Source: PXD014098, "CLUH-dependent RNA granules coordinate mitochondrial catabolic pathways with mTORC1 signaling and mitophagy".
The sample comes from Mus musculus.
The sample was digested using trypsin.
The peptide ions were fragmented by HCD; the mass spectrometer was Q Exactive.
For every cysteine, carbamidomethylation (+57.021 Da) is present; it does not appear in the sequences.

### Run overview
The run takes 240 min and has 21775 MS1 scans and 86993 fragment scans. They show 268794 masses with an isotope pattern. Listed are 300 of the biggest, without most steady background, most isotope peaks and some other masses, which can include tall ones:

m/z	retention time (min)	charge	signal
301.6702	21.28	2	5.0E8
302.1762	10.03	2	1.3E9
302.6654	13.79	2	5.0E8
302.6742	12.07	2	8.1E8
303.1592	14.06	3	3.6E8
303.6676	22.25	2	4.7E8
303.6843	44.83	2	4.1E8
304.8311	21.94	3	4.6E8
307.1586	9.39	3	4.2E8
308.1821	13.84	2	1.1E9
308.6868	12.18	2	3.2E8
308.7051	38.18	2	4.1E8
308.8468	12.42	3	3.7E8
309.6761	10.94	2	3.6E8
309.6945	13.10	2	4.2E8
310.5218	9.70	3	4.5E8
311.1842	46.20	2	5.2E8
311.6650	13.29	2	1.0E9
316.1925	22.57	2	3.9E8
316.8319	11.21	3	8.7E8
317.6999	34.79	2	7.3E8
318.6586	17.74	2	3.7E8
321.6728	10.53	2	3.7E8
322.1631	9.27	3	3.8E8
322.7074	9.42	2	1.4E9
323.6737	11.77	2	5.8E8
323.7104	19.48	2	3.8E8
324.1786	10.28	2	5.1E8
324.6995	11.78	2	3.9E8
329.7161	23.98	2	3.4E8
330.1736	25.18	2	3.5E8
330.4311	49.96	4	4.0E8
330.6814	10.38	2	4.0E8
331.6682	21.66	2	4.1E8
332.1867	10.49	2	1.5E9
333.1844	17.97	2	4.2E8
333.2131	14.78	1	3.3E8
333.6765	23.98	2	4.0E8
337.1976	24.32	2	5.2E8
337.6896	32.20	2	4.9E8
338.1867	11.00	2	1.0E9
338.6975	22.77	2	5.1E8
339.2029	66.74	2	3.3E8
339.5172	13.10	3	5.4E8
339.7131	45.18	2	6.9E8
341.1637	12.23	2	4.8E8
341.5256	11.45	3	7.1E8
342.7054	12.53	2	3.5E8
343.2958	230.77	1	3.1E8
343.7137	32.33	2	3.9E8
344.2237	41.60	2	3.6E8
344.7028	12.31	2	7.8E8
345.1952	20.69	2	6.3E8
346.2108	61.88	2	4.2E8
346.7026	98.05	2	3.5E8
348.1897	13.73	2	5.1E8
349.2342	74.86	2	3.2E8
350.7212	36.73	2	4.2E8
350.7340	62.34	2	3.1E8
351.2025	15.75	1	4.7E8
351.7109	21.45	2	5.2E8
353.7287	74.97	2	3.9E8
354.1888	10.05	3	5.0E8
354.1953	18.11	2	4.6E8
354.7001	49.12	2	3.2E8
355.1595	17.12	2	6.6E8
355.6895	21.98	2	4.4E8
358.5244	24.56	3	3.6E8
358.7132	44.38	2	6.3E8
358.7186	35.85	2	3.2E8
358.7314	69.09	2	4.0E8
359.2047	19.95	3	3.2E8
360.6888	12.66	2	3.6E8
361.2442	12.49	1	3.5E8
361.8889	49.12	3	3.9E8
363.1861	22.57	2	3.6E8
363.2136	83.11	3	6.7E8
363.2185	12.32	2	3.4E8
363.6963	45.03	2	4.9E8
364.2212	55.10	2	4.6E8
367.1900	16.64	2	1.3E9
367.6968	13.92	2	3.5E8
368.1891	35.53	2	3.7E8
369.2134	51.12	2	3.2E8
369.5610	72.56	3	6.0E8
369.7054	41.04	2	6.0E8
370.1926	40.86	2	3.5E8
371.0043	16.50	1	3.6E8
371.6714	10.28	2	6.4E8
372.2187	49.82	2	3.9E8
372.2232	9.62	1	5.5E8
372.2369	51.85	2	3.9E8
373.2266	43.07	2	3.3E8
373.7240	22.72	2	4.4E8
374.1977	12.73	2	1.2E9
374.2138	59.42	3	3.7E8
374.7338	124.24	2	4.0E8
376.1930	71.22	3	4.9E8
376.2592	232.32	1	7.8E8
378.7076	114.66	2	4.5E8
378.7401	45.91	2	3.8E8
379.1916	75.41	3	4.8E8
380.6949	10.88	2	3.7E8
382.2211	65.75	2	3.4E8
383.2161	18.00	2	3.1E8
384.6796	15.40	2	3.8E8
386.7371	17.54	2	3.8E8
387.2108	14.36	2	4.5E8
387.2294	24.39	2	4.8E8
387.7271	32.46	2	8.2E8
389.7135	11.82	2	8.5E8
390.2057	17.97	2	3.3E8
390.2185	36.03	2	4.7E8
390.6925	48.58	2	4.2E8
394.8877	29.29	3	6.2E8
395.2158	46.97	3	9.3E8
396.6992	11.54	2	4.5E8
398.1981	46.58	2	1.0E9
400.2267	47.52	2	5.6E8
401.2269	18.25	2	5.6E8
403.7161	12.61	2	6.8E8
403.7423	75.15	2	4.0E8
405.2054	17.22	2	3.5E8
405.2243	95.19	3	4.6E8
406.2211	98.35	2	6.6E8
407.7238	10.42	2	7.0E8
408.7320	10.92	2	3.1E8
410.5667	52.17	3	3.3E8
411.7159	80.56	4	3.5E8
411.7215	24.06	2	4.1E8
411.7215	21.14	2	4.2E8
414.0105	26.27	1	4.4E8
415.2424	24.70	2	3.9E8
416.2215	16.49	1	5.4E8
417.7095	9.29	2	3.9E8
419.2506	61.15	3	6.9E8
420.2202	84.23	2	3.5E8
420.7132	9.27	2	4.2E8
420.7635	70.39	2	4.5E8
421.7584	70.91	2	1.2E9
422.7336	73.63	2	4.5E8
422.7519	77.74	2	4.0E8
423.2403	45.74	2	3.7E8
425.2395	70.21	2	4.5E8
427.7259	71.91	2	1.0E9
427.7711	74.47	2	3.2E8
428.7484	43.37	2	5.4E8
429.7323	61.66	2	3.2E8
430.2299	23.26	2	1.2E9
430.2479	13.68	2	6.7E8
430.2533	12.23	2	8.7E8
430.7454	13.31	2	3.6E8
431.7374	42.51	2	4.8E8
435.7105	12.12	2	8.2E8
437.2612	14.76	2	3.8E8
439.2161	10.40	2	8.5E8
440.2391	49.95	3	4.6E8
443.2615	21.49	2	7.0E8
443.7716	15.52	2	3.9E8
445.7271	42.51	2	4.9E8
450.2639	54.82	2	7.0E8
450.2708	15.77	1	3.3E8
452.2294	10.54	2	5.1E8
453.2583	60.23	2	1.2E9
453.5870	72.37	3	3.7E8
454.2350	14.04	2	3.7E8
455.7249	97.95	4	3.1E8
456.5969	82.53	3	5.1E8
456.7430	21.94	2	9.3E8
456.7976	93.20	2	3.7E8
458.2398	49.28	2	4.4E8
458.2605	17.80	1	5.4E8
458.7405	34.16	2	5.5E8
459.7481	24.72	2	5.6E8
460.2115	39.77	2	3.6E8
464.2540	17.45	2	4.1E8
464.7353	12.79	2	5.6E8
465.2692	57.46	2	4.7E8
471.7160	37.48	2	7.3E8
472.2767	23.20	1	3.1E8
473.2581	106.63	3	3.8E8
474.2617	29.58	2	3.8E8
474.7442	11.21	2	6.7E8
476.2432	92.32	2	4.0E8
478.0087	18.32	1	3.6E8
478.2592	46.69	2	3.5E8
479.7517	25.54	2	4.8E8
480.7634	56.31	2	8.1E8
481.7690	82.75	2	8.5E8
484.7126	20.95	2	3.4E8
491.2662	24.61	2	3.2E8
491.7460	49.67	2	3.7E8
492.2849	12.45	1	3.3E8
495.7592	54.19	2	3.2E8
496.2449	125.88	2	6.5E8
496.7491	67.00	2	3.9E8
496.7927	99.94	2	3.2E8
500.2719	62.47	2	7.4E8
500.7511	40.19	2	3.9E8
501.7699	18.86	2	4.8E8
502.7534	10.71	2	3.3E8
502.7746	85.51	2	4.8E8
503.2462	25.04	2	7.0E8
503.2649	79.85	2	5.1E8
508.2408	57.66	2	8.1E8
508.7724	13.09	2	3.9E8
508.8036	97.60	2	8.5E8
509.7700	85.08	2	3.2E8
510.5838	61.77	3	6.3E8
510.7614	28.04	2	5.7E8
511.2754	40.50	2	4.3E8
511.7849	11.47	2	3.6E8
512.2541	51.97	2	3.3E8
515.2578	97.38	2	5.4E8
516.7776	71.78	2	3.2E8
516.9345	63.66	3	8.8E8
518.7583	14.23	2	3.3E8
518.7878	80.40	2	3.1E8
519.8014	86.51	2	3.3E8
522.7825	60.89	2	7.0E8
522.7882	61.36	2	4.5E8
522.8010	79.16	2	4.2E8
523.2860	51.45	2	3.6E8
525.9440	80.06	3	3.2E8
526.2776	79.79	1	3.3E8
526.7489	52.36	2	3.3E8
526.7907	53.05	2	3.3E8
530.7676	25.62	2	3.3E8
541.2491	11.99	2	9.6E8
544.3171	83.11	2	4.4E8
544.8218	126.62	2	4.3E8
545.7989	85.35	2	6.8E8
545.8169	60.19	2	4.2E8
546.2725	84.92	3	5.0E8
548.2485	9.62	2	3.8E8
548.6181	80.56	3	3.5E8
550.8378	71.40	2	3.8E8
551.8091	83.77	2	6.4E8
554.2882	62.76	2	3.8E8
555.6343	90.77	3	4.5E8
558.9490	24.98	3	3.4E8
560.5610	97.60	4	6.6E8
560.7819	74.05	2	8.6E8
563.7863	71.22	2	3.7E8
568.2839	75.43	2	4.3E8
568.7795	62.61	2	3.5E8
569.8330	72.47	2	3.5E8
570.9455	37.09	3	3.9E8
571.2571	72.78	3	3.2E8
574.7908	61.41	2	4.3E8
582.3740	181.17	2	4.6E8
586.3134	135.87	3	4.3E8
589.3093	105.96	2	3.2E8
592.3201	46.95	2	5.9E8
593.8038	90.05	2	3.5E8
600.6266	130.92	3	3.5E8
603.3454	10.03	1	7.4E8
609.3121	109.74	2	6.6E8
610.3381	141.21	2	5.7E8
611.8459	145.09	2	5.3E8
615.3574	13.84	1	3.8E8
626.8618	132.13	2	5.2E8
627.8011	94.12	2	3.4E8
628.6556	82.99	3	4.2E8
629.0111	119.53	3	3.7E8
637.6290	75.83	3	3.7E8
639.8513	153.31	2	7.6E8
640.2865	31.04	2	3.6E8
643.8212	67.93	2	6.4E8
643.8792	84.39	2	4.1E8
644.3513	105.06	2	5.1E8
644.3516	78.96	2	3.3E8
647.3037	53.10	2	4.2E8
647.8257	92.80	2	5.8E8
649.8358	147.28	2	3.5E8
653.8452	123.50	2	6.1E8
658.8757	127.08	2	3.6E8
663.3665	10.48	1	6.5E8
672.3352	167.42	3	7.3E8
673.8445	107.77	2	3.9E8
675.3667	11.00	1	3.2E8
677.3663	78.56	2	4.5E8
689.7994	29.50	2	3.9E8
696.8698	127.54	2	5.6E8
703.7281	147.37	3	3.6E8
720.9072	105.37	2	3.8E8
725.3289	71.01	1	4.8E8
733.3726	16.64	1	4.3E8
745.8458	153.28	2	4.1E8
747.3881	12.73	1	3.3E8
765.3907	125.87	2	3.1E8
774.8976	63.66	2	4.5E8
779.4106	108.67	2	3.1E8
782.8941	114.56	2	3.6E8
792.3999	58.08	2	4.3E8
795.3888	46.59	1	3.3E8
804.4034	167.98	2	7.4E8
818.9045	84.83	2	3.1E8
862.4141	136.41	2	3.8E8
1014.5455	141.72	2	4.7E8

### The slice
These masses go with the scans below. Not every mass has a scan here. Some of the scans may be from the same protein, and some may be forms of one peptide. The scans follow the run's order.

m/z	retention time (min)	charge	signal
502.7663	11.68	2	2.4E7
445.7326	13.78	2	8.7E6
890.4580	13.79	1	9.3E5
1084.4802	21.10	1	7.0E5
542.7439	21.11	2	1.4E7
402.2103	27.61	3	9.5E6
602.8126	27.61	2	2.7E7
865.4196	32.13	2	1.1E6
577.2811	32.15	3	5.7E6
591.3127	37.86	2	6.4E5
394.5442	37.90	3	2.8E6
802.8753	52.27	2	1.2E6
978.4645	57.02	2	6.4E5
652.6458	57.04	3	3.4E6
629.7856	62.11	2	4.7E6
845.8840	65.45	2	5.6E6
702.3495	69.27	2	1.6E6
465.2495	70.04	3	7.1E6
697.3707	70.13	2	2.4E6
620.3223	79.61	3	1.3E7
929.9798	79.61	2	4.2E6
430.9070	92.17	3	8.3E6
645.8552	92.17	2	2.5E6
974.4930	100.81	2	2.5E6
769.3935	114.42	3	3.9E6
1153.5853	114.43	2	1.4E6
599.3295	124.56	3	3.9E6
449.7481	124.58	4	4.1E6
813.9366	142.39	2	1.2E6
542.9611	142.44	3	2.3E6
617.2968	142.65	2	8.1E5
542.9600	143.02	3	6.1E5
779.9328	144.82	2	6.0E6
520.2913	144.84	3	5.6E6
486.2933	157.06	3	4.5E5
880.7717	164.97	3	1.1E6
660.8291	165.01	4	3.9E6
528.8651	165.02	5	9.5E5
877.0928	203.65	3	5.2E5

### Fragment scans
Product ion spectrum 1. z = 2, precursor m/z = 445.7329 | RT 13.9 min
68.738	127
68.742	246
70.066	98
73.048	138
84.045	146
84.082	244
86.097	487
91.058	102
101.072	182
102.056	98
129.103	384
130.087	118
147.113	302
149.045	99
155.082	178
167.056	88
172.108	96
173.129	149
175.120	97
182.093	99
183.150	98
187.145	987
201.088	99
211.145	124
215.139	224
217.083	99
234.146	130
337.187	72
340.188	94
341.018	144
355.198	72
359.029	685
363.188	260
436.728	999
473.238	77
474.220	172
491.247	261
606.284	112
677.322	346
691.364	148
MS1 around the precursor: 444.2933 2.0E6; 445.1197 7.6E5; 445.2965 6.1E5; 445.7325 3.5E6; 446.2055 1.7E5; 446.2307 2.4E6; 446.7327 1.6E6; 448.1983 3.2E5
Best candidate: QASLQSEK 0.98
Protein: Melanoma inhibitory activity protein 2 (Mia2, Q91ZV0)
Ion assignments:
68.738	127	unknown
68.742	246	unknown
70.066	98	unknown
73.048	138	unknown
84.045	146	immonium E-H2O
84.082	244	immonium K-NH3
86.097	487	immonium L/I
91.058	102	unknown
101.072	182	a1
102.056	98	immonium E
129.103	384	y1-H2O
130.087	118	y1-NH3
147.113	302	y1
149.045	99	unknown
155.082	178	unknown
167.056	88	unknown
172.108	96	a2
173.129	149	unknown
175.120	97	unknown
182.093	99	b2-H2O
183.150	98	unknown
187.145	987	unknown
201.088	99	unknown
211.145	124	unknown
215.139	224	unknown
217.083	99	unknown
234.146	130	unknown
337.187	72	unknown
340.188	94	unknown
341.018	144	unknown
355.198	72	unknown
359.029	685	unknown
363.188	260	y3
436.728	999	prec-H2O^2+
473.238	77	y4-H2O
474.220	172	y4-NH3
491.247	261	y4
606.284	112	unknown
677.322	346	unknown
691.364	148	y6

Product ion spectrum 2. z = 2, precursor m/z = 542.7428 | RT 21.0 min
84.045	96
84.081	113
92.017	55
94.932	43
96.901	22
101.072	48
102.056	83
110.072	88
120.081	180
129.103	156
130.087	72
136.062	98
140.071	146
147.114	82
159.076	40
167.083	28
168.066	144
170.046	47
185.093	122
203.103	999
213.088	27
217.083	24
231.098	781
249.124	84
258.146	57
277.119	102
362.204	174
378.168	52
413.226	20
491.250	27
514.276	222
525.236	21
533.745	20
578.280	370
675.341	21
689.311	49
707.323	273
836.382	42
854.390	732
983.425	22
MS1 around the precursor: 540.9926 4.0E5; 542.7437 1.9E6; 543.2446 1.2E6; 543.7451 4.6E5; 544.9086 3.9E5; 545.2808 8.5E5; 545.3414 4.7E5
Best candidate: TEFESESQK 0.99
Protein: Melanoma inhibitory activity protein 2 (Mia2, Q91ZV0)
Ion assignments:
84.045	96	immonium E-H2O
84.081	113	immonium K-NH3
92.017	55	unknown
94.932	43	unknown
96.901	22	unknown
101.072	48	immonium Q
102.056	83	immonium E
110.072	88	unknown
120.081	180	immonium F
129.103	156	y1-H2O
130.087	72	y1-NH3
136.062	98	unknown
140.071	146	unknown
147.114	82	y1
159.076	40	unknown
167.083	28	unknown
168.066	144	unknown
170.046	47	unknown
185.093	122	unknown
203.103	999	a2
213.088	27	b2-H2O
217.083	24	int(ES)
231.098	781	b2
249.124	84	int(EF-CO)
258.146	57	y2-NH3
277.119	102	int(EF)
362.204	174	y3
378.168	52	b3
413.226	20	unknown
491.250	27	y4
514.276	222	unknown
525.236	21	unknown
533.745	20	prec-H2O^2+
578.280	370	y5
675.341	21	unknown
689.311	49	y6-H2O
707.323	273	y6
836.382	42	y7-H2O
854.390	732	y7
983.425	22	y8

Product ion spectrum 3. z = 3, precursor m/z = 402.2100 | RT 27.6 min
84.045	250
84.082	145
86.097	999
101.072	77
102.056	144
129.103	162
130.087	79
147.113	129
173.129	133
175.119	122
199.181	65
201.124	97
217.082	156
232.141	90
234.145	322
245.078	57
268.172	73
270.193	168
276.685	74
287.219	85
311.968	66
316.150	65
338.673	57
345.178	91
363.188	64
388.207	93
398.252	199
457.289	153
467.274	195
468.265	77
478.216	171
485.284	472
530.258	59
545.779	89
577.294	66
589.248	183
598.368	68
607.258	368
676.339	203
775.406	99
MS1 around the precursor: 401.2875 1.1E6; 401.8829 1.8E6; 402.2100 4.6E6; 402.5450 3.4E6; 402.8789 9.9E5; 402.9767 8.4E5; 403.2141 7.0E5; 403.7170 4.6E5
Best candidate: RIQSLEDESK 0.99
Protein: Melanoma inhibitory activity protein 2 (Mia2, Q91ZV0)
Ion assignments:
84.045	250	immonium E-H2O
84.082	145	immonium K-NH3
86.097	999	immonium L/I
101.072	77	immonium Q
102.056	144	immonium E
129.103	162	y1-H2O
130.087	79	y1-NH3
147.113	129	y1
173.129	133	int(SL-CO)
175.119	122	unknown
199.181	65	unknown
201.124	97	int(SL)
217.082	156	int(ES)
232.141	90	unknown
234.145	322	y2
245.078	57	int(ED)
268.172	73	unknown
270.193	168	b2
276.685	74	unknown
287.219	85	unknown
311.968	66	unknown
316.150	65	unknown
338.673	57	unknown
345.178	91	y3-H2O
363.188	64	y3
388.207	93	unknown
398.252	199	b3
457.289	153	a4
467.274	195	b4-H2O
468.265	77	unknown
478.216	171	y4
485.284	472	b4
530.258	59	unknown
545.779	89	unknown
577.294	66	unknown
589.248	183	y5-H2O
598.368	68	b5
607.258	368	y5
676.339	203	unknown
775.406	99	unknown

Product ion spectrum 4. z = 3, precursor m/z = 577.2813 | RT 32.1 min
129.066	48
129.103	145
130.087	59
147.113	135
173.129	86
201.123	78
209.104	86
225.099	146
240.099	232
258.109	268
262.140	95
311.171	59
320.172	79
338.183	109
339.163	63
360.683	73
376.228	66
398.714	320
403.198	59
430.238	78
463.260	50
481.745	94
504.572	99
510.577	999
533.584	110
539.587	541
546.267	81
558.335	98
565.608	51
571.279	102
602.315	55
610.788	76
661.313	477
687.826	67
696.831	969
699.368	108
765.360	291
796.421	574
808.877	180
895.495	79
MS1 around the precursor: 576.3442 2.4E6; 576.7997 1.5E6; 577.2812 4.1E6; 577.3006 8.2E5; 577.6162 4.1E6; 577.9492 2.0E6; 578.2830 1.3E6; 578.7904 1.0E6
Best candidate: ISHATEELETCRQR 0.99
Protein: Melanoma inhibitory activity protein 2 (Mia2, Q91ZV0)
Ion assignments:
129.066	48	unknown
129.103	145	unknown
130.087	59	unknown
147.113	135	unknown
173.129	86	a2
201.123	78	b2
209.104	86	unknown
225.099	146	unknown
240.099	232	unknown
258.109	268	unknown
262.140	95	unknown
311.171	59	unknown
320.172	79	b3-H2O
338.183	109	b3
339.163	63	unknown
360.683	73	y5^2+
376.228	66	unknown
398.714	320	unknown
403.198	59	unknown
430.238	78	unknown
463.260	50	unknown
481.745	94	y7^2+
504.572	99	unknown
510.577	999	y12^3+
533.584	110	unknown
539.587	541	y13^3+
546.267	81	y8^2+
558.335	98	unknown
565.608	51	unknown
571.279	102	prec-H2O^3+
602.315	55	unknown
610.788	76	y9^2+
661.313	477	y10^2+
687.826	67	y11-H2O^2+
696.831	969	y11^2+
699.368	108	unknown
765.360	291	y12^2+
796.421	574	unknown
808.877	180	y13^2+
895.495	79	unknown
Looks chimeric with: EQVPPPAAESK, 2+, precursor 576.80. Ions: y1 147.11, b2 258.11, y6 602.32, y7 699.37, y8 796.42, y9 895.50

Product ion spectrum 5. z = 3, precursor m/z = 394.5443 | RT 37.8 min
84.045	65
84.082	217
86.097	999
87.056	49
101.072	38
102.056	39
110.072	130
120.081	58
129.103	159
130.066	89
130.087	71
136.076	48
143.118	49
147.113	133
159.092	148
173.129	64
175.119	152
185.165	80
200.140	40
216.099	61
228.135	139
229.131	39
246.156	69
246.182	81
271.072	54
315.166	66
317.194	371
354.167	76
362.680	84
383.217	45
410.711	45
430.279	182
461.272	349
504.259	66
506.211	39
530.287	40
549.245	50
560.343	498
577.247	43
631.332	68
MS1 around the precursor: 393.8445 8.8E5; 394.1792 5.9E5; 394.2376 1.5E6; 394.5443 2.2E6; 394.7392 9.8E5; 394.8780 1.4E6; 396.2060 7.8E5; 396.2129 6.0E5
Best candidate: KAHDNWLAAR 0.99
Protein: Melanoma inhibitory activity protein 2 (Mia2, Q91ZV0)
Ion assignments:
84.045	65	unknown
84.082	217	immonium K-NH3
86.097	999	immonium L/I
87.056	49	immonium N
101.072	38	unknown
102.056	39	unknown
110.072	130	immonium H
120.081	58	unknown
129.103	159	unknown
130.066	89	unknown
130.087	71	unknown
136.076	48	unknown
143.118	49	unknown
147.113	133	unknown
159.092	148	immonium W
173.129	64	unknown
175.119	152	y1
185.165	80	unknown
200.140	40	b2
216.099	61	unknown
228.135	139	unknown
229.131	39	y2-NH3
246.156	69	y2
246.182	81	unknown
271.072	54	unknown
315.166	66	unknown
317.194	371	y3
354.167	76	unknown
362.680	84	unknown
383.217	45	unknown
410.711	45	unknown
430.279	182	y4
461.272	349	unknown
504.259	66	b9^2+
506.211	39	unknown
530.287	40	unknown
549.245	50	b5-NH3
560.343	498	unknown
577.247	43	unknown
631.332	68	unknown

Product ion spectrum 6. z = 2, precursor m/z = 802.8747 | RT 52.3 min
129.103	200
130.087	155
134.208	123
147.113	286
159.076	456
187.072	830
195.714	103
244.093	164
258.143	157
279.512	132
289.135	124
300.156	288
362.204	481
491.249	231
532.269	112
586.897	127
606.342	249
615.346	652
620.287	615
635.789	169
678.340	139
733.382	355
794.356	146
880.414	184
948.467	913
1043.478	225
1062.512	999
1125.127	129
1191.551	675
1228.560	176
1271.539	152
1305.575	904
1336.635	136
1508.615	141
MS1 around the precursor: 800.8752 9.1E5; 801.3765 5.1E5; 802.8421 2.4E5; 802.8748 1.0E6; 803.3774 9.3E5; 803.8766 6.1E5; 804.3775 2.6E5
Best candidate: DALNENSQLQ[+0.9840]ESQK 0.99
Protein: Melanoma inhibitory activity protein 2 (Mia2, Q91ZV0)
Ion assignments:
129.103	200	y1-H2O
130.087	155	y1-NH3
134.208	123	unknown
147.113	286	y1
159.076	456	a2
187.072	830	b2
195.714	103	unknown
244.093	164	int(NE)
258.143	157	y2-NH3
279.512	132	unknown
289.135	124	unknown
300.156	288	b3
362.204	481	y3
491.249	231	y4
532.269	112	unknown
586.897	127	unknown
606.342	249	unknown
615.346	652	unknown
620.287	615	y5
635.789	169	unknown
678.340	139	unknown
733.382	355	y6
794.356	146	prec-NH3^2+
880.414	184	unknown
948.467	913	y8
1043.478	225	unknown
1062.512	999	y9
1125.127	129	unknown
1191.551	675	y10
1228.560	176	unknown
1271.539	152	unknown
1305.575	904	unknown
1336.635	136	unknown
1508.615	141	unknown

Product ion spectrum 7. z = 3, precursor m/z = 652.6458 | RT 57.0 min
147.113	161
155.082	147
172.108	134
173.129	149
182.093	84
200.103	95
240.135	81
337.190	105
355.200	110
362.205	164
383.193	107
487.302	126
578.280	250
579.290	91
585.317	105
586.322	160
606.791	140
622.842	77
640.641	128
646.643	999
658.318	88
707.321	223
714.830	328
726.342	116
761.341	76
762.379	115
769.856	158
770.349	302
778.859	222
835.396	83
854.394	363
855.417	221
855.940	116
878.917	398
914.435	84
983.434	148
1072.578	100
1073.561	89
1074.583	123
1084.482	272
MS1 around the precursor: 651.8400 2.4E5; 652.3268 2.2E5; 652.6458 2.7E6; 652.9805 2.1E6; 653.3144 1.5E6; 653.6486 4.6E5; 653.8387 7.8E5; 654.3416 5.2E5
Relative to scan 2, this peptide measures about 871.44 Da heavier. The peaks in common include scan 2's y1, y3, y5, y6, y7 and y8.
Best candidate: QASLQSEKTEFESESQK 0.99
Protein: Melanoma inhibitory activity protein 2 (Mia2, Q91ZV0)
Ion assignments:
147.113	161	y1
155.082	147	unknown
172.108	134	a2
173.129	149	unknown
182.093	84	b2-H2O
200.103	95	b2
240.135	81	unknown
337.190	105	unknown
355.200	110	unknown
362.205	164	y3
383.193	107	b4-NH3
487.302	126	unknown
578.280	250	y5
579.290	91	unknown
585.317	105	unknown
586.322	160	unknown
606.791	140	y10^2+
622.842	77	unknown
640.641	128	unknown
646.643	999	prec-H2O^3+
658.318	88	unknown
707.321	223	y6
714.830	328	y12^2+
726.342	116	b7-H2O
761.341	76	unknown
762.379	115	unknown
769.856	158	y13-H2O^2+
770.349	302	y13-NH3^2+
778.859	222	y13^2+
835.396	83	y14^2+
854.394	363	y7
855.417	221	b8-NH3
855.940	116	unknown
878.917	398	y15^2+
914.435	84	y16^2+
983.434	148	y8
1072.578	100	unknown
1073.561	89	unknown
1074.583	123	unknown
1084.482	272	y9

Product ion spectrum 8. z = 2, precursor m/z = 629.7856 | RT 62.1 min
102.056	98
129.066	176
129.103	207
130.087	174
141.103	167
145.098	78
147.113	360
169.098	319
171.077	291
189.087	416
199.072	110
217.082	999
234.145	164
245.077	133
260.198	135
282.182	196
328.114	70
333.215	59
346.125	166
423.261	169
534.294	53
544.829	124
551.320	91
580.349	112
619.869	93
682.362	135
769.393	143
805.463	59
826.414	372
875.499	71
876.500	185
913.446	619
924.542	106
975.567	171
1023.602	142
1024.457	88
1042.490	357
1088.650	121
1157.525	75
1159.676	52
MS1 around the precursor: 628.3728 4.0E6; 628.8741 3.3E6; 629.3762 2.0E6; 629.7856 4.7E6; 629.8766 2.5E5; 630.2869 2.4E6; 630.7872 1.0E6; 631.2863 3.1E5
Best candidate: TDESGSMQYLK 0.99
Protein: Melanoma inhibitory activity protein 2 (Mia2, Q91ZV0)
Ion assignments:
102.056	98	immonium E
129.066	176	unknown
129.103	207	y1-H2O
130.087	174	y1-NH3
141.103	167	unknown
145.098	78	unknown
147.113	360	y1
169.098	319	unknown
171.077	291	unknown
189.087	416	a2
199.072	110	b2-H2O
217.082	999	b2
234.145	164	unknown
245.077	133	int(DE)
260.198	135	y2
282.182	196	unknown
328.114	70	b3-H2O
333.215	59	unknown
346.125	166	b3
423.261	169	y3
534.294	53	y4-NH3
544.829	124	unknown
551.320	91	y4
580.349	112	unknown
619.869	93	unknown
682.362	135	y5
769.393	143	y6
805.463	59	unknown
826.414	372	y7
875.499	71	unknown
876.500	185	unknown
913.446	619	y8
924.542	106	unknown
975.567	171	unknown
1023.602	142	unknown
1024.457	88	unknown
1042.490	357	y9
1088.650	121	unknown
1157.525	75	y10
1159.676	52	unknown

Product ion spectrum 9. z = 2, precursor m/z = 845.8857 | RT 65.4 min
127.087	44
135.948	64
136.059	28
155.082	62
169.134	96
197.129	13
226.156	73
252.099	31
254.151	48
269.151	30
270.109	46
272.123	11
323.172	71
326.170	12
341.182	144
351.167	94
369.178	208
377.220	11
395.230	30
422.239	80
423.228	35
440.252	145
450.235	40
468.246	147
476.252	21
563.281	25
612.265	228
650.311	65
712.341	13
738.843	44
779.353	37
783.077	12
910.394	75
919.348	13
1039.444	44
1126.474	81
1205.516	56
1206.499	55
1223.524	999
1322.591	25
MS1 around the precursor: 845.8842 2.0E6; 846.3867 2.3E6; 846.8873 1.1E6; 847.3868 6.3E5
Best candidate: VDGPVPSEMESSGNGTK 0.99
Protein: Melanoma inhibitory activity protein 2 (Mia2, Q91ZV0)
Ion assignments:
127.087	44	int(GP-CO)
135.948	64	unknown
136.059	28	unknown
155.082	62	int(GP)
169.134	96	int(PV-CO)
197.129	13	int(PV)
226.156	73	unknown
252.099	31	unknown
254.151	48	int(GPV)
269.151	30	unknown
270.109	46	int(DGP)
272.123	11	b3
323.172	71	unknown
326.170	12	unknown
341.182	144	a4
351.167	94	b4-H2O
369.178	208	b4
377.220	11	unknown
395.230	30	unknown
422.239	80	unknown
423.228	35	unknown
440.252	145	a5
450.235	40	b5-H2O
468.246	147	b5
476.252	21	y5
563.281	25	y6
612.265	228	y12^2+
650.311	65	y7
712.341	13	unknown
738.843	44	y15^2+
779.353	37	y8
783.077	12	unknown
910.394	75	y9
919.348	13	unknown
1039.444	44	y10
1126.474	81	y11
1205.516	56	y12-H2O
1206.499	55	y12-NH3
1223.524	999	y12
1322.591	25	y13

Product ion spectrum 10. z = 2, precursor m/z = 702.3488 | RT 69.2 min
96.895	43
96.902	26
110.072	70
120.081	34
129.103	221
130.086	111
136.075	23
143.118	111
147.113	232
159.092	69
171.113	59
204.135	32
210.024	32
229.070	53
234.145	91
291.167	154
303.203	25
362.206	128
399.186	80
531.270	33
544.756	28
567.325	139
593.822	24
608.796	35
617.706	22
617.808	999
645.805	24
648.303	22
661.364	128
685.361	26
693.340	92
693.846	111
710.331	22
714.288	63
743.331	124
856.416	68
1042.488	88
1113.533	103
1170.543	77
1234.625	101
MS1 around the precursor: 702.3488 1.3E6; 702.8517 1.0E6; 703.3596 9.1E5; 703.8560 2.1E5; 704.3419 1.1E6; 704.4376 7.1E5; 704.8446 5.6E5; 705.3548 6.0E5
Best candidate: LGGDREDLWAGSK 0.99
Protein: Melanoma inhibitory activity protein 2 (Mia2, Q91ZV0)
Ion assignments:
96.895	43	unknown
96.902	26	unknown
110.072	70	unknown
120.081	34	unknown
129.103	221	y1-H2O
130.086	111	y1-NH3
136.075	23	unknown
143.118	111	a2
147.113	232	y1
159.092	69	immonium W
171.113	59	b2
204.135	32	unknown
210.024	32	unknown
229.070	53	unknown
234.145	91	y2
291.167	154	y3
303.203	25	unknown
362.206	128	y4
399.186	80	unknown
531.270	33	y9^2+
544.756	28	unknown
567.325	139	unknown
593.822	24	unknown
608.796	35	unknown
617.706	22	unknown
617.808	999	unknown
645.805	24	y12^2+
648.303	22	unknown
661.364	128	y6
685.361	26	unknown
693.340	92	prec-H2O^2+
693.846	111	prec-H2O^2+ isotope
710.331	22	unknown
714.288	63	unknown
743.331	124	b7
856.416	68	b8
1042.488	88	b9
1113.533	103	b10
1170.543	77	b11
1234.625	101	unknown

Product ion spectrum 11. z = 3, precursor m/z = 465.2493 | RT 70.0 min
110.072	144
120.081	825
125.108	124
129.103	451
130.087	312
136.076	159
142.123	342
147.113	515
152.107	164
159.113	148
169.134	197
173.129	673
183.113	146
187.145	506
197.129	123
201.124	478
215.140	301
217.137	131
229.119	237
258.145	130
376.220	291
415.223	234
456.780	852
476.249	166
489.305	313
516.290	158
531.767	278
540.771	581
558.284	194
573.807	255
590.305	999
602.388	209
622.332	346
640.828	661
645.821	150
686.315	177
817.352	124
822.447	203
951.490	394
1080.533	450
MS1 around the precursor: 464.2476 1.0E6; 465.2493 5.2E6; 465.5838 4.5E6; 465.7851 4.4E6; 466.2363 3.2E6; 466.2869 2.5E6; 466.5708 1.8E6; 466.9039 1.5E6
Best candidate: LTVEENYRLEK 0.99
Protein: Melanoma inhibitory activity protein 2 (Mia2, Q91ZV0)
Ion assignments:
110.072	144	unknown
120.081	825	unknown
125.108	124	unknown
129.103	451	y1-H2O
130.087	312	y1-NH3
136.076	159	immonium Y
142.123	342	unknown
147.113	515	y1
152.107	164	unknown
159.113	148	unknown
169.134	197	unknown
173.129	673	int(TV-CO)
183.113	146	int(TV-H2O)
187.145	506	a2
197.129	123	b2-H2O
201.124	478	int(TV)
215.140	301	b2
217.137	131	unknown
229.119	237	int(VE)
258.145	130	y2-H2O
376.220	291	unknown
415.223	234	unknown
456.780	852	unknown
476.249	166	y7^2+
489.305	313	unknown
516.290	158	unknown
531.767	278	y8-H2O^2+
540.771	581	y8^2+
558.284	194	unknown
573.807	255	unknown
590.305	999	y9^2+
602.388	209	unknown
622.332	346	unknown
640.828	661	y10^2+
645.821	150	unknown
686.315	177	unknown
817.352	124	unknown
822.447	203	y6
951.490	394	y7
1080.533	450	y8

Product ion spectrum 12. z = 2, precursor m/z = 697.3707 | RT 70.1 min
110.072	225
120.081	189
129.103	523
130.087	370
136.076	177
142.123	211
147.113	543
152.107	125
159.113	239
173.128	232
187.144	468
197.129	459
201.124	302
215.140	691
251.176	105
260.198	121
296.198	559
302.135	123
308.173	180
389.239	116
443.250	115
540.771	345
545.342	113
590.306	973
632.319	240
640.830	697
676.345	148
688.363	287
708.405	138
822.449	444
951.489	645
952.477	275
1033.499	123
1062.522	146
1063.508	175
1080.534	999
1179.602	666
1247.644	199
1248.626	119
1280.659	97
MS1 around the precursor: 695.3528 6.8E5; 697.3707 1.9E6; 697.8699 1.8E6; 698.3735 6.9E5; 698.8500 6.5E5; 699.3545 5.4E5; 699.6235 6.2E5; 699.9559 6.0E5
The same neutral mass as scan 11, in a different charge state and at about the same time. Recurring here: that scan's b2, y1, y6, y7, y8, y8^2+, y9^2+ and y10^2+.
Best candidate: LTVEENYRLEK 0.99
Protein: Melanoma inhibitory activity protein 2 (Mia2, Q91ZV0)
Ion assignments:
110.072	225	unknown
120.081	189	unknown
129.103	523	y1-H2O
130.087	370	y1-NH3
136.076	177	immonium Y
142.123	211	unknown
147.113	543	y1
152.107	125	unknown
159.113	239	unknown
173.128	232	int(TV-CO)
187.144	468	a2
197.129	459	b2-H2O
201.124	302	int(TV)
215.140	691	b2
251.176	105	unknown
260.198	121	unknown
296.198	559	b3-H2O
302.135	123	unknown
308.173	180	unknown
389.239	116	y3
443.250	115	b4
540.771	345	y8^2+
545.342	113	y4
590.306	973	y9^2+
632.319	240	y10-NH3^2+
640.830	697	y10^2+
676.345	148	unknown
688.363	287	prec-H2O^2+
708.405	138	y5
822.449	444	y6
951.489	645	y7
952.477	275	unknown
1033.499	123	unknown
1062.522	146	y8-H2O
1063.508	175	y8-NH3
1080.534	999	y8
1179.602	666	y9
1247.644	199	unknown
1248.626	119	unknown
1280.659	97	y10

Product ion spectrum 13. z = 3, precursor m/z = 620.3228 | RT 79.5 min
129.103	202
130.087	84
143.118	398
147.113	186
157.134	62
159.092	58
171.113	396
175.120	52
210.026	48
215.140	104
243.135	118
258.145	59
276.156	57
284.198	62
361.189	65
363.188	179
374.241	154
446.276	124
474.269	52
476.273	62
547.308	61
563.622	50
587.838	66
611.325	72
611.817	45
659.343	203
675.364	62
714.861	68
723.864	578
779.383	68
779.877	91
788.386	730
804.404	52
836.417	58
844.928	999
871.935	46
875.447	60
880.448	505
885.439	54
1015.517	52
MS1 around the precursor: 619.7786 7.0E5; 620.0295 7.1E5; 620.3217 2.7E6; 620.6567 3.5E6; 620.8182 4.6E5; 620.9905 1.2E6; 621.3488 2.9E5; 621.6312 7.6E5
Best candidate: VALEESRAQAEQALSEK 0.99
Protein: Melanoma inhibitory activity protein 2 (Mia2, Q91ZV0)
Ion assignments:
129.103	202	y1-H2O
130.087	84	y1-NH3
143.118	398	a2
147.113	186	y1
157.134	62	unknown
159.092	58	unknown
171.113	396	b2
175.120	52	unknown
210.026	48	unknown
215.140	104	int(LE-CO)
243.135	118	int(LE)
258.145	59	y2-H2O
276.156	57	y2
284.198	62	b3
361.189	65	unknown
363.188	179	y3
374.241	154	unknown
446.276	124	unknown
474.269	52	unknown
476.273	62	y4
547.308	61	y5
563.622	50	y15^3+
587.838	66	unknown
611.325	72	unknown
611.817	45	unknown
659.343	203	y12^2+
675.364	62	y6
714.861	68	y13-H2O^2+
723.864	578	y13^2+
779.383	68	y14-H2O^2+
779.877	91	y14-NH3^2+
788.386	730	y14^2+
804.404	52	unknown
836.417	58	y15-NH3^2+
844.928	999	y15^2+
871.935	46	y16-NH3^2+
875.447	60	y8
880.448	505	y16^2+
885.439	54	unknown
1015.517	52	unknown

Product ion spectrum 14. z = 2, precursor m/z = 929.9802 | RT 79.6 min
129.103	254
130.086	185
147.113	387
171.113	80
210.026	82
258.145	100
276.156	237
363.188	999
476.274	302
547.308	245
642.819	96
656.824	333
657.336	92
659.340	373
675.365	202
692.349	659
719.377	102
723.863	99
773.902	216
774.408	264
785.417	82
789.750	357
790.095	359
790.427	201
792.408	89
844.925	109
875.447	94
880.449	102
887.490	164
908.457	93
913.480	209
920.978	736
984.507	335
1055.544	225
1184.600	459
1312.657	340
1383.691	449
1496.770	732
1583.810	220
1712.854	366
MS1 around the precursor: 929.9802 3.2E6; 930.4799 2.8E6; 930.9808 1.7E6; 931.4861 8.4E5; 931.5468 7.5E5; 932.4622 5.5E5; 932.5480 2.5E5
Same neutral mass as scan 13, at another charge and at about the same time. Recurring here: that scan's y4, y5, y6, y8, y12^2+, y13^2+, y15^2+ and y16^2+.
Best candidate: VALEESRAQAEQALSEK 0.99
Protein: Melanoma inhibitory activity protein 2 (Mia2, Q91ZV0)
Ion assignments:
129.103	254	y1-H2O
130.086	185	y1-NH3
147.113	387	y1
171.113	80	b2
210.026	82	unknown
258.145	100	y2-H2O
276.156	237	y2
363.188	999	y3
476.274	302	y4
547.308	245	y5
642.819	96	unknown
656.824	333	b12^2+
657.336	92	unknown
659.340	373	y12^2+
675.365	202	y6
692.349	659	b13^2+
719.377	102	unknown
723.863	99	y13^2+
773.902	216	unknown
774.408	264	unknown
785.417	82	b7
789.750	357	unknown
790.095	359	unknown
790.427	201	unknown
792.408	89	b15^2+
844.925	109	y15^2+
875.447	94	y8
880.449	102	y16^2+
887.490	164	unknown
908.457	93	unknown
913.480	209	unknown
920.978	736	prec-H2O^2+
984.507	335	b9
1055.544	225	b10
1184.600	459	b11
1312.657	340	b12
1383.691	449	b13
1496.770	732	b14
1583.810	220	b15
1712.854	366	b16

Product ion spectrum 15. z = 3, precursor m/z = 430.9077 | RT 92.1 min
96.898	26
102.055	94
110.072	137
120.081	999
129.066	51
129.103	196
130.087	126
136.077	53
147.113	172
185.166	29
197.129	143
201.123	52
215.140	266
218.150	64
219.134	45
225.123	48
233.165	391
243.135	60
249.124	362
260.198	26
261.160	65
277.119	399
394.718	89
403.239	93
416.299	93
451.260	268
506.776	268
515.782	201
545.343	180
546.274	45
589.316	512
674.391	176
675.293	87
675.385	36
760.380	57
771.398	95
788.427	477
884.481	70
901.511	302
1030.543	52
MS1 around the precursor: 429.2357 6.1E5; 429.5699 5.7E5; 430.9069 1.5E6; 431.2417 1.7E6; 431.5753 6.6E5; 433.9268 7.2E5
Best candidate: IFEINEERLK 0.99
Protein: Melanoma inhibitory activity protein 2 (Mia2, Q91ZV0)
Ion assignments:
96.898	26	unknown
102.055	94	immonium E
110.072	137	unknown
120.081	999	immonium F
129.066	51	unknown
129.103	196	y1-H2O
130.087	126	y1-NH3
136.077	53	unknown
147.113	172	y1
185.166	29	unknown
197.129	143	unknown
201.123	52	unknown
215.140	266	int(EI-CO)
218.150	64	unknown
219.134	45	unknown
225.123	48	int(EI-H2O)
233.165	391	a2
243.135	60	int(EI)
249.124	362	int(FE-CO)
260.198	26	y2
261.160	65	b2
277.119	399	int(FE)
394.718	89	y6^2+
403.239	93	unknown
416.299	93	y3
451.260	268	y7^2+
506.776	268	y8-H2O^2+
515.782	201	y8^2+
545.343	180	y4
546.274	45	unknown
589.316	512	y9^2+
674.391	176	y5
675.293	87	unknown
675.385	36	unknown
760.380	57	unknown
771.398	95	y6-NH3
788.427	477	y6
884.481	70	y7-NH3
901.511	302	y7
1030.543	52	unknown

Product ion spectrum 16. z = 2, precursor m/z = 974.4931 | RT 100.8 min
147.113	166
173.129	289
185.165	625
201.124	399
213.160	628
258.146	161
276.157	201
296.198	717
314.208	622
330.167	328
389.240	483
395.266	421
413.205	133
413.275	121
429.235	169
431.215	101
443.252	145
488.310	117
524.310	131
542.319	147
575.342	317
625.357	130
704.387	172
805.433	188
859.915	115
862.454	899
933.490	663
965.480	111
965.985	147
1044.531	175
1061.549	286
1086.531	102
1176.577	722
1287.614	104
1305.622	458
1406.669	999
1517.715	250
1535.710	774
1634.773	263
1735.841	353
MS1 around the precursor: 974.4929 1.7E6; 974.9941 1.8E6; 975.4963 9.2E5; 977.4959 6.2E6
Best candidate: IVTVETEDQAGTESVLEK 0.99
Protein: Melanoma inhibitory activity protein 2 (Mia2, Q91ZV0)
Ion assignments:
147.113	166	y1
173.129	289	int(VT-CO)
185.165	625	a2
201.124	399	int(VT)
213.160	628	b2
258.146	161	y2-H2O
276.157	201	y2
296.198	717	b3-H2O
314.208	622	b3
330.167	328	int(TVE)
389.240	483	y3
395.266	421	b4-H2O
413.205	133	unknown
413.275	121	b4
429.235	169	int(VTVE)
431.215	101	int(TVET)
443.252	145	unknown
488.310	117	y4
524.310	131	b5-H2O
542.319	147	b5
575.342	317	y5
625.357	130	b6-H2O
704.387	172	y6
805.433	188	y7
859.915	115	unknown
862.454	899	y8
933.490	663	y9
965.480	111	prec-H2O^2+
965.985	147	prec-NH3^2+
1044.531	175	y10-NH3
1061.549	286	y10
1086.531	102	b10
1176.577	722	y11
1287.614	104	y12-H2O
1305.622	458	y12
1406.669	999	y13
1517.715	250	unknown
1535.710	774	y14
1634.773	263	y15
1735.841	353	y16

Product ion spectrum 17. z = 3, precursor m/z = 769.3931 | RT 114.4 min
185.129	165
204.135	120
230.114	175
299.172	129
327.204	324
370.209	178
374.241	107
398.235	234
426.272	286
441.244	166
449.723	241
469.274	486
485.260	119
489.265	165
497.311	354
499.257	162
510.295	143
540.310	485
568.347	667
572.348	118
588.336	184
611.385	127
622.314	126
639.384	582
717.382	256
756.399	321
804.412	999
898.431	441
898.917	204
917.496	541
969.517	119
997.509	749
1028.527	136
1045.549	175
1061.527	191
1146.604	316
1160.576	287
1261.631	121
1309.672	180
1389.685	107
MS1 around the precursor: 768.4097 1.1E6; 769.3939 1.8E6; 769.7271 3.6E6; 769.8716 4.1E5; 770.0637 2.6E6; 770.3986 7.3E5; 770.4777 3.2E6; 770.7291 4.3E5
Best candidate: ALEGERNQVYTQLSEVDQVK 0.99
Protein: Melanoma inhibitory activity protein 2 (Mia2, Q91ZV0)
Ion assignments:
185.129	165	b2
204.135	120	unknown
230.114	175	int(TQ)
299.172	129	unknown
327.204	324	unknown
370.209	178	unknown
374.241	107	y3
398.235	234	unknown
426.272	286	unknown
441.244	166	unknown
449.723	241	b8^2+
469.274	486	unknown
485.260	119	unknown
489.265	165	y4
497.311	354	unknown
499.257	162	b9^2+
510.295	143	unknown
540.310	485	unknown
568.347	667	unknown
572.348	118	unknown
588.336	184	y5
611.385	127	unknown
622.314	126	b11-H2O^2+
639.384	582	unknown
717.382	256	y6
756.399	321	unknown
804.412	999	y7
898.431	441	b8
898.917	204	unknown
917.496	541	y8
969.517	119	a9
997.509	749	b9
1028.527	136	y9-NH3
1045.549	175	y9
1061.527	191	y18^2+
1146.604	316	y10
1160.576	287	b10
1261.631	121	b11
1309.672	180	y11
1389.685	107	b12

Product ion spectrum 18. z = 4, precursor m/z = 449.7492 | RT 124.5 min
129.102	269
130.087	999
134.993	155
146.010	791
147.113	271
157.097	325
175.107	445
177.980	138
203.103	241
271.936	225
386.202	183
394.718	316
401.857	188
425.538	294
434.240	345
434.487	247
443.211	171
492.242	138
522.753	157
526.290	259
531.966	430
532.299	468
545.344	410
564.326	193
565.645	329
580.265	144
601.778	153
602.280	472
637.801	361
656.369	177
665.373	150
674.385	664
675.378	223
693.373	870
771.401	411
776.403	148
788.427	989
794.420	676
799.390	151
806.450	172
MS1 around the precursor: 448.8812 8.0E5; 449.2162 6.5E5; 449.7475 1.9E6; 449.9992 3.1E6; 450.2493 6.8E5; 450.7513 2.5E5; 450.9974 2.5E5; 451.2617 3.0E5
Relative to scan 15, the neutral mass is about 505.27 Da heavier. The peaks in common include scan 15's y1, y4, y5, y6 and y6^2+.
Best candidate: TTFRIFEINEERLK 0.90
Protein: Melanoma inhibitory activity protein 2 (Mia2, Q91ZV0)
Ion assignments:
129.102	269	y1-H2O
130.087	999	y1-NH3
134.993	155	unknown
146.010	791	unknown
147.113	271	y1
157.097	325	unknown
175.107	445	a2
177.980	138	unknown
203.103	241	b2
271.936	225	unknown
386.202	183	y6-NH3^2+
394.718	316	y6^2+
401.857	188	unknown
425.538	294	unknown
434.240	345	unknown
434.487	247	unknown
443.211	171	unknown
492.242	138	unknown
522.753	157	unknown
526.290	259	unknown
531.966	430	y12^3+
532.299	468	y12^3+ isotope
545.344	410	y4
564.326	193	unknown
565.645	329	y13^3+
580.265	144	unknown
601.778	153	unknown
602.280	472	unknown
637.801	361	unknown
656.369	177	y5-H2O
665.373	150	unknown
674.385	664	y5
675.378	223	unknown
693.373	870	unknown
771.401	411	y6-NH3
776.403	148	unknown
788.427	989	y6
794.420	676	unknown
799.390	151	unknown
806.450	172	unknown

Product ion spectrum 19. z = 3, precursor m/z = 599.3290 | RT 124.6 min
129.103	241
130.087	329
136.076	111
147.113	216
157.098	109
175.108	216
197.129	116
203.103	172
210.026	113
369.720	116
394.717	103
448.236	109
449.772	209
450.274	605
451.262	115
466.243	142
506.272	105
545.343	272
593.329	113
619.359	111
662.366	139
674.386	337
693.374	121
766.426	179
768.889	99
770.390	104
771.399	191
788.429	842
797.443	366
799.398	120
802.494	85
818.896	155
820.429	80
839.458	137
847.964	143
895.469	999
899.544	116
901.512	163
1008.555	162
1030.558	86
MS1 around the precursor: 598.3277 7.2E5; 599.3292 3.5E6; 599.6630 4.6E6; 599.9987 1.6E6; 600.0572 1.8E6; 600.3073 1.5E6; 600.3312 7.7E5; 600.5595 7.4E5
Same neutral mass as scan 18, at another charge and at about the same time. Recurring here: scan 18's b2, y1, y4, y5, y6 and y6^2+.
Best candidate: TTFRIFEINEERLK 0.99
Protein: Melanoma inhibitory activity protein 2 (Mia2, Q91ZV0)
Ion assignments:
129.103	241	y1-H2O
130.087	329	y1-NH3
136.076	111	unknown
147.113	216	y1
157.098	109	unknown
175.108	216	a2
197.129	116	unknown
203.103	172	b2
210.026	113	unknown
369.720	116	unknown
394.717	103	y6^2+
448.236	109	b7^2+
449.772	209	unknown
450.274	605	unknown
451.262	115	y7^2+
466.243	142	unknown
506.272	105	b4
545.343	272	y4
593.329	113	prec-H2O^3+
619.359	111	b5
662.366	139	unknown
674.386	337	y5
693.374	121	unknown
766.426	179	b6
768.889	99	b12^2+
770.390	104	unknown
771.399	191	y6-NH3
788.429	842	y6
797.443	366	y12^2+
799.398	120	unknown
802.494	85	unknown
818.896	155	unknown
820.429	80	unknown
839.458	137	y13-NH3^2+
847.964	143	y13^2+
895.469	999	b7
899.544	116	unknown
901.512	163	y7
1008.555	162	b8
1030.558	86	y8

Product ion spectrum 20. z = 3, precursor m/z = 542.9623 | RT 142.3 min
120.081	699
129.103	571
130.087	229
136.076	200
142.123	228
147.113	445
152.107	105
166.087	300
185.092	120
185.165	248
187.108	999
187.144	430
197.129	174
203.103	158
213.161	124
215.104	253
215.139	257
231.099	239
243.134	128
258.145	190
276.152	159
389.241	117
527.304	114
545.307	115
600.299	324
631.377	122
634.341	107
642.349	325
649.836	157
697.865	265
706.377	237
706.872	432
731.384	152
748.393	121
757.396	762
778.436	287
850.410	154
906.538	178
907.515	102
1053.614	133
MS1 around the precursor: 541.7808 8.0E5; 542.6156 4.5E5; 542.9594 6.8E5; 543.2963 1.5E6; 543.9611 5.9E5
Best candidate: LTETEFKFELLEK 0.99
Protein: Melanoma inhibitory activity protein 2 (Mia2, Q91ZV0)
Ion assignments:
120.081	699	immonium F
129.103	571	y1-H2O
130.087	229	y1-NH3
136.076	200	unknown
142.123	228	unknown
147.113	445	y1
152.107	105	unknown
166.087	300	unknown
185.092	120	unknown
185.165	248	unknown
187.108	999	unknown
187.144	430	a2
197.129	174	b2-H2O
203.103	158	int(TE-CO)
213.161	124	unknown
215.104	253	unknown
215.139	257	b2
231.099	239	int(TE)
243.134	128	int(EL)
258.145	190	y2-H2O
276.152	159	y2
389.241	117	y3
527.304	114	y8^2+
545.307	115	unknown
600.299	324	unknown
631.377	122	unknown
634.341	107	unknown
642.349	325	y10^2+
649.836	157	unknown
697.865	265	y11-H2O^2+
706.377	237	unknown
706.872	432	y11^2+
731.384	152	unknown
748.393	121	y12-H2O^2+
757.396	762	y12^2+
778.436	287	y6
850.410	154	unknown
906.538	178	y7
907.515	102	unknown
1053.614	133	unknown

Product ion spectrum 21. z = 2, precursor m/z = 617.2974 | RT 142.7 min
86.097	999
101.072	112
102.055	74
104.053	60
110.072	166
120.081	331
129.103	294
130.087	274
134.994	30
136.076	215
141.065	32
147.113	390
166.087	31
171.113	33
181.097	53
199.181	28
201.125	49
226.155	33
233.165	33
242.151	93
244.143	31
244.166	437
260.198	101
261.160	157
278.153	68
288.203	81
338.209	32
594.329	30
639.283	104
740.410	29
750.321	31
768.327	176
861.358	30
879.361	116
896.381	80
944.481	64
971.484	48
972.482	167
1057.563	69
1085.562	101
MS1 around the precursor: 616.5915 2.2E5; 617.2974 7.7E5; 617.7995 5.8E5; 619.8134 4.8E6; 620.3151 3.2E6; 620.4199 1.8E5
Best candidate: [-17.0265]-QLLQETEMMK 0.99
Protein: Melanoma inhibitory activity protein 2 (Mia2, Q91ZV0)
Ion assignments:
86.097	999	immonium L/I
101.072	112	immonium Q
102.055	74	immonium E
104.053	60	immonium M
110.072	166	unknown
120.081	331	unknown
129.103	294	y1-H2O
130.087	274	y1-NH3
134.994	30	unknown
136.076	215	unknown
141.065	32	unknown
147.113	390	y1
166.087	31	unknown
171.113	33	unknown
181.097	53	unknown
199.181	28	unknown
201.125	49	unknown
226.155	33	unknown
233.165	33	unknown
242.151	93	int(LQ)
244.143	31	unknown
244.166	437	unknown
260.198	101	unknown
261.160	157	unknown
278.153	68	y2
288.203	81	unknown
338.209	32	b3
594.329	30	unknown
639.283	104	y5
740.410	29	unknown
750.321	31	y6-H2O
768.327	176	y6
861.358	30	unknown
879.361	116	y7-NH3
896.381	80	y7
944.481	64	unknown
971.484	48	unknown
972.482	167	unknown
1057.563	69	unknown
1085.562	101	unknown

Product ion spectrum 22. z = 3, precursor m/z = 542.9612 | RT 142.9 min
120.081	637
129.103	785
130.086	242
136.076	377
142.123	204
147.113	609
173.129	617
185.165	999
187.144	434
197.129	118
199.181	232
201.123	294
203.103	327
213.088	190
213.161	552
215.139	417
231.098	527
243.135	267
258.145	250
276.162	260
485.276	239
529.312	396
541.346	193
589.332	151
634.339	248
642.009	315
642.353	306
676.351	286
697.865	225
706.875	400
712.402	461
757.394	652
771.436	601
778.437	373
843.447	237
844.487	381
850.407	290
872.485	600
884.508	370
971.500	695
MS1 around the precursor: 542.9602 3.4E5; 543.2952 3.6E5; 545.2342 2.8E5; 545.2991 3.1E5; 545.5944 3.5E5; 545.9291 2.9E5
The same precursor as scan 20. Shared peaks include that scan's b2, y1, y6, y10^2+, y11^2+ and y12^2+.
Best candidate: LTETEFKFELLEK 0.99
Protein: Melanoma inhibitory activity protein 2 (Mia2, Q91ZV0)
Ion assignments:
120.081	637	immonium F
129.103	785	y1-H2O
130.086	242	y1-NH3
136.076	377	unknown
142.123	204	unknown
147.113	609	y1
173.129	617	unknown
185.165	999	unknown
187.144	434	a2
197.129	118	b2-H2O
199.181	232	unknown
201.123	294	unknown
203.103	327	unknown
213.088	190	unknown
213.161	552	unknown
215.139	417	b2
231.098	527	unknown
243.135	267	unknown
258.145	250	y2-H2O
276.162	260	unknown
485.276	239	unknown
529.312	396	unknown
541.346	193	unknown
589.332	151	unknown
634.339	248	unknown
642.009	315	unknown
642.353	306	y10^2+
676.351	286	unknown
697.865	225	y11-H2O^2+
706.875	400	y11^2+
712.402	461	unknown
757.394	652	y12^2+
771.436	601	unknown
778.437	373	y6
843.447	237	unknown
844.487	381	unknown
850.407	290	unknown
872.485	600	unknown
884.508	370	unknown
971.500	695	unknown

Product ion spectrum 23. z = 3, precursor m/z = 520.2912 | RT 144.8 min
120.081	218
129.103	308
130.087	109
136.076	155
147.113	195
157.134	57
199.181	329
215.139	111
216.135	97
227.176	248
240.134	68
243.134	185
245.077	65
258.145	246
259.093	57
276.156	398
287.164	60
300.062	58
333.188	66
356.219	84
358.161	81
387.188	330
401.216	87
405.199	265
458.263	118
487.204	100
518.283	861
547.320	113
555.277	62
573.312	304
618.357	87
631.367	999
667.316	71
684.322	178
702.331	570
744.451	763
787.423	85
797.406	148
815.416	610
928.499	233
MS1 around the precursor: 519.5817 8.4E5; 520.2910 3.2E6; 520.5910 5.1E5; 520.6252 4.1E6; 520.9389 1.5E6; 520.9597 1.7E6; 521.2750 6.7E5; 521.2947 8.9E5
Best candidate: SKLEDEILLLEEK 0.99
Protein: Melanoma inhibitory activity protein 2 (Mia2, Q91ZV0)
Ion assignments:
120.081	218	unknown
129.103	308	y1-H2O
130.087	109	y1-NH3
136.076	155	unknown
147.113	195	y1
157.134	57	unknown
199.181	329	int(IL-CO)
215.139	111	int(LE-CO)
216.135	97	b2
227.176	248	int(IL)
240.134	68	unknown
243.134	185	int(LE)
245.077	65	int(ED)
258.145	246	y2-H2O
259.093	57	int(EE)
276.156	398	y2
287.164	60	unknown
300.062	58	unknown
333.188	66	unknown
356.219	84	int(EIL)
358.161	81	int(LED)
387.188	330	y3-H2O
401.216	87	unknown
405.199	265	y3
458.263	118	b4
487.204	100	int(LEDE)
518.283	861	y4
547.320	113	unknown
555.277	62	b5-H2O
573.312	304	unknown
618.357	87	unknown
631.367	999	y5
667.316	71	unknown
684.322	178	b6-H2O
702.331	570	b6
744.451	763	y6
787.423	85	a7
797.406	148	b7-H2O
815.416	610	b7
928.499	233	b8

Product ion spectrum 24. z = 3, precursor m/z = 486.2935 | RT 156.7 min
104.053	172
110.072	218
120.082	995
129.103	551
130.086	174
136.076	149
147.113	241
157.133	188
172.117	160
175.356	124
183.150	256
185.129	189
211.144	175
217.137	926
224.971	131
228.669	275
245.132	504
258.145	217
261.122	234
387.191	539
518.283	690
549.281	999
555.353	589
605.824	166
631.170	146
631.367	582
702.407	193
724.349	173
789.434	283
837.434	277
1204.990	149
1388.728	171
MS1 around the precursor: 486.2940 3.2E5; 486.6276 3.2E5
Best candidate: KLALELSALIEEK 0.99
Protein: Melanoma inhibitory activity protein 2 (Mia2, Q91ZV0)
Ion assignments:
104.053	172	unknown
110.072	218	unknown
120.082	995	unknown
129.103	551	y1-H2O
130.086	174	y1-NH3
136.076	149	unknown
147.113	241	y1
157.133	188	unknown
172.117	160	unknown
175.356	124	unknown
183.150	256	unknown
185.129	189	unknown
211.144	175	unknown
217.137	926	unknown
224.971	131	unknown
228.669	275	unknown
245.132	504	unknown
258.145	217	y2-H2O
261.122	234	unknown
387.191	539	y3-H2O
518.283	690	y4
549.281	999	unknown
555.353	589	b5
605.824	166	unknown
631.170	146	unknown
631.367	582	y5
702.407	193	y6
724.349	173	unknown
789.434	283	y7
837.434	277	unknown
1204.990	149	unknown
1388.728	171	unknown

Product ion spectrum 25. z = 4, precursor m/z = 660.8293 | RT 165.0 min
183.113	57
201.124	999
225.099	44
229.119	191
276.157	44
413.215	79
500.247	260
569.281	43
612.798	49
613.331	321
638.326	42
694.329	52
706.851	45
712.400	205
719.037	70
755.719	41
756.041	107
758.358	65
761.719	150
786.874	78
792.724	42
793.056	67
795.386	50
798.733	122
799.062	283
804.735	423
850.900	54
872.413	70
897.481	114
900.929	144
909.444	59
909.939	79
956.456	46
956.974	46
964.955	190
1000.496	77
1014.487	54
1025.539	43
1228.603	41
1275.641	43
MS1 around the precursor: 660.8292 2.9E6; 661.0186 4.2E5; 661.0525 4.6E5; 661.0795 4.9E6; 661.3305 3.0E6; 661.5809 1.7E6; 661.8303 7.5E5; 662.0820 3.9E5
Best candidate: DLEEELERTIHSYQGQVISHEK 0.99
Protein: Melanoma inhibitory activity protein 2 (Mia2, Q91ZV0)
Ion assignments:
183.113	57	unknown
201.124	999	a2
225.099	44	int(HS)
229.119	191	b2
276.157	44	y2
413.215	79	y3
500.247	260	y4
569.281	43	unknown
612.798	49	unknown
613.331	321	y5
638.326	42	y11^2+
694.329	52	unknown
706.851	45	y12^2+
712.400	205	y6
719.037	70	unknown
755.719	41	unknown
756.041	107	unknown
758.358	65	unknown
761.719	150	y19^3+
786.874	78	unknown
792.724	42	unknown
793.056	67	unknown
795.386	50	unknown
798.733	122	unknown
799.062	283	unknown
804.735	423	y20^3+
850.900	54	unknown
872.413	70	b14^2+
897.481	114	y8
900.929	144	b15^2+
909.444	59	unknown
909.939	79	unknown
956.456	46	unknown
956.974	46	unknown
964.955	190	b16^2+
1000.496	77	unknown
1014.487	54	unknown
1025.539	43	y9
1228.603	41	b10
1275.641	43	y11

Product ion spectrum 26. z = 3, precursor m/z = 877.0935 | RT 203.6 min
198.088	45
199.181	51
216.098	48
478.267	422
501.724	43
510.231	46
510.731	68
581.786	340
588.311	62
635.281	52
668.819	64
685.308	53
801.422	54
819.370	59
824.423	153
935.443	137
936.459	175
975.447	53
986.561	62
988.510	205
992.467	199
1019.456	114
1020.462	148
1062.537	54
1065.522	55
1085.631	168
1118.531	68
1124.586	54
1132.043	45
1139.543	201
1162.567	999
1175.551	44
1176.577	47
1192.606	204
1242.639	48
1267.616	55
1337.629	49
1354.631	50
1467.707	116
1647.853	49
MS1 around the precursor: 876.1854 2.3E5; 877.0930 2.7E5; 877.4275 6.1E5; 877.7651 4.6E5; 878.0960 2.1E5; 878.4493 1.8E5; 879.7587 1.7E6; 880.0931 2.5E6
Best candidate: KFFDNPWGFQSLPEDTELPFSK 0.90
Protein: Melanoma inhibitory activity protein 2 (Mia2, Q91ZV0)
Ion assignments:
198.088	45	int(QS-H2O)
199.181	51	unknown
216.098	48	int(QS)
478.267	422	y4
501.724	43	unknown
510.231	46	unknown
510.731	68	unknown
581.786	340	y10^2+
588.311	62	unknown
635.281	52	b5-NH3
668.819	64	b11-H2O^2+
685.308	53	int(PEDTEL)
801.422	54	unknown
819.370	59	unknown
824.423	153	unknown
935.443	137	b7
936.459	175	y8
975.447	53	b8-NH3
986.561	62	unknown
988.510	205	unknown
992.467	199	b8
1019.456	114	unknown
1020.462	148	unknown
1062.537	54	unknown
1065.522	55	y9
1085.631	168	unknown
1118.531	68	unknown
1124.586	54	unknown
1132.043	45	unknown
1139.543	201	b9
1162.567	999	y10
1175.551	44	unknown
1176.577	47	unknown
1192.606	204	unknown
1242.639	48	unknown
1267.616	55	unknown
1337.629	49	unknown
1354.631	50	b11
1467.707	116	b12
1647.853	49	unknown

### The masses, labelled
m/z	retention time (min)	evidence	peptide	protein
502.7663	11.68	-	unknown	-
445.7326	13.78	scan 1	QASLQSEK	Mia2
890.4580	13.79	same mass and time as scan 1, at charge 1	QASLQSEK	Mia2
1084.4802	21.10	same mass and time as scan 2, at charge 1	TEFESESQK	Mia2
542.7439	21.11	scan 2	TEFESESQK	Mia2
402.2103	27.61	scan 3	RIQSLEDESK	Mia2
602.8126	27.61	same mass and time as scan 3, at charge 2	RIQSLEDESK	Mia2
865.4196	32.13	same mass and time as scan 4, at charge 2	ISHATEELETCRQR	Mia2
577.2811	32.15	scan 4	ISHATEELETCRQR	Mia2
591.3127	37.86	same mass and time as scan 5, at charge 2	KAHDNWLAAR	Mia2
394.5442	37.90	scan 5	KAHDNWLAAR	Mia2
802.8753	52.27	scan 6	DALNENSQLQ[+0.9840]ESQK	Mia2
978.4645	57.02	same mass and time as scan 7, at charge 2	QASLQSEKTEFESESQK	Mia2
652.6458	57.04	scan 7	QASLQSEKTEFESESQK	Mia2
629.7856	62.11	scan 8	TDESGSMQYLK	Mia2
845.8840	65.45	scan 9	VDGPVPSEMESSGNGTK	Mia2
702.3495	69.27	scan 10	LGGDREDLWAGSK	Mia2
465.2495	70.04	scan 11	LTVEENYRLEK	Mia2
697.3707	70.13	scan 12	LTVEENYRLEK	Mia2
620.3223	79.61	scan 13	VALEESRAQAEQALSEK	Mia2
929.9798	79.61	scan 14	VALEESRAQAEQALSEK	Mia2
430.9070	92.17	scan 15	IFEINEERLK	Mia2
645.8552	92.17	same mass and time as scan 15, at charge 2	IFEINEERLK	Mia2
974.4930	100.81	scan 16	IVTVETEDQAGTESVLEK	Mia2
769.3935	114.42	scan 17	ALEGERNQVYTQLSEVDQVK	Mia2
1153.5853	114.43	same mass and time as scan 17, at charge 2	ALEGERNQVYTQLSEVDQVK	Mia2
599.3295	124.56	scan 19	TTFRIFEINEERLK	Mia2
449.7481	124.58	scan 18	TTFRIFEINEERLK	Mia2
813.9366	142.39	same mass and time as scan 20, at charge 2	LTETEFKFELLEK	Mia2
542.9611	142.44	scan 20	LTETEFKFELLEK	Mia2
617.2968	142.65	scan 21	[-17.0265]-QLLQETEMMK	Mia2
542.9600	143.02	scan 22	LTETEFKFELLEK	Mia2
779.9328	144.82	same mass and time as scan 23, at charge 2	SKLEDEILLLEEK	Mia2
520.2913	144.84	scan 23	SKLEDEILLLEEK	Mia2
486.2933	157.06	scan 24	KLALELSALIEEK	Mia2
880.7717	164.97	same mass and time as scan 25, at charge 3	DLEEELERTIHSYQGQVISHEK	Mia2
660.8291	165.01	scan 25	DLEEELERTIHSYQGQVISHEK	Mia2
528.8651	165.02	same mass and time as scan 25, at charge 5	DLEEELERTIHSYQGQVISHEK	Mia2
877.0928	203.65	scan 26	KFFDNPWGFQSLPEDTELPFSK	Mia2

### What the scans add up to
- Scans 1, 2, 3, 4, 5, 6, 7, 8, 9, 10, 11, 12, 13, 14, 15, 16, 17, 18, 19, 20, 21, 22, 23, 24, 25 and 26: 22 peptides of Melanoma inhibitory activity protein 2 (Mia2, Q91ZV0). These scans cover residues 72-84, 426-476, 667-679, 736-748, 769-778, 789-802, 807-830, 841-857, 923-942, 956-972, 995-1005, 1016-1029, 1032-1063, 1083-1095 and 1244-1260 of its 1396 residues.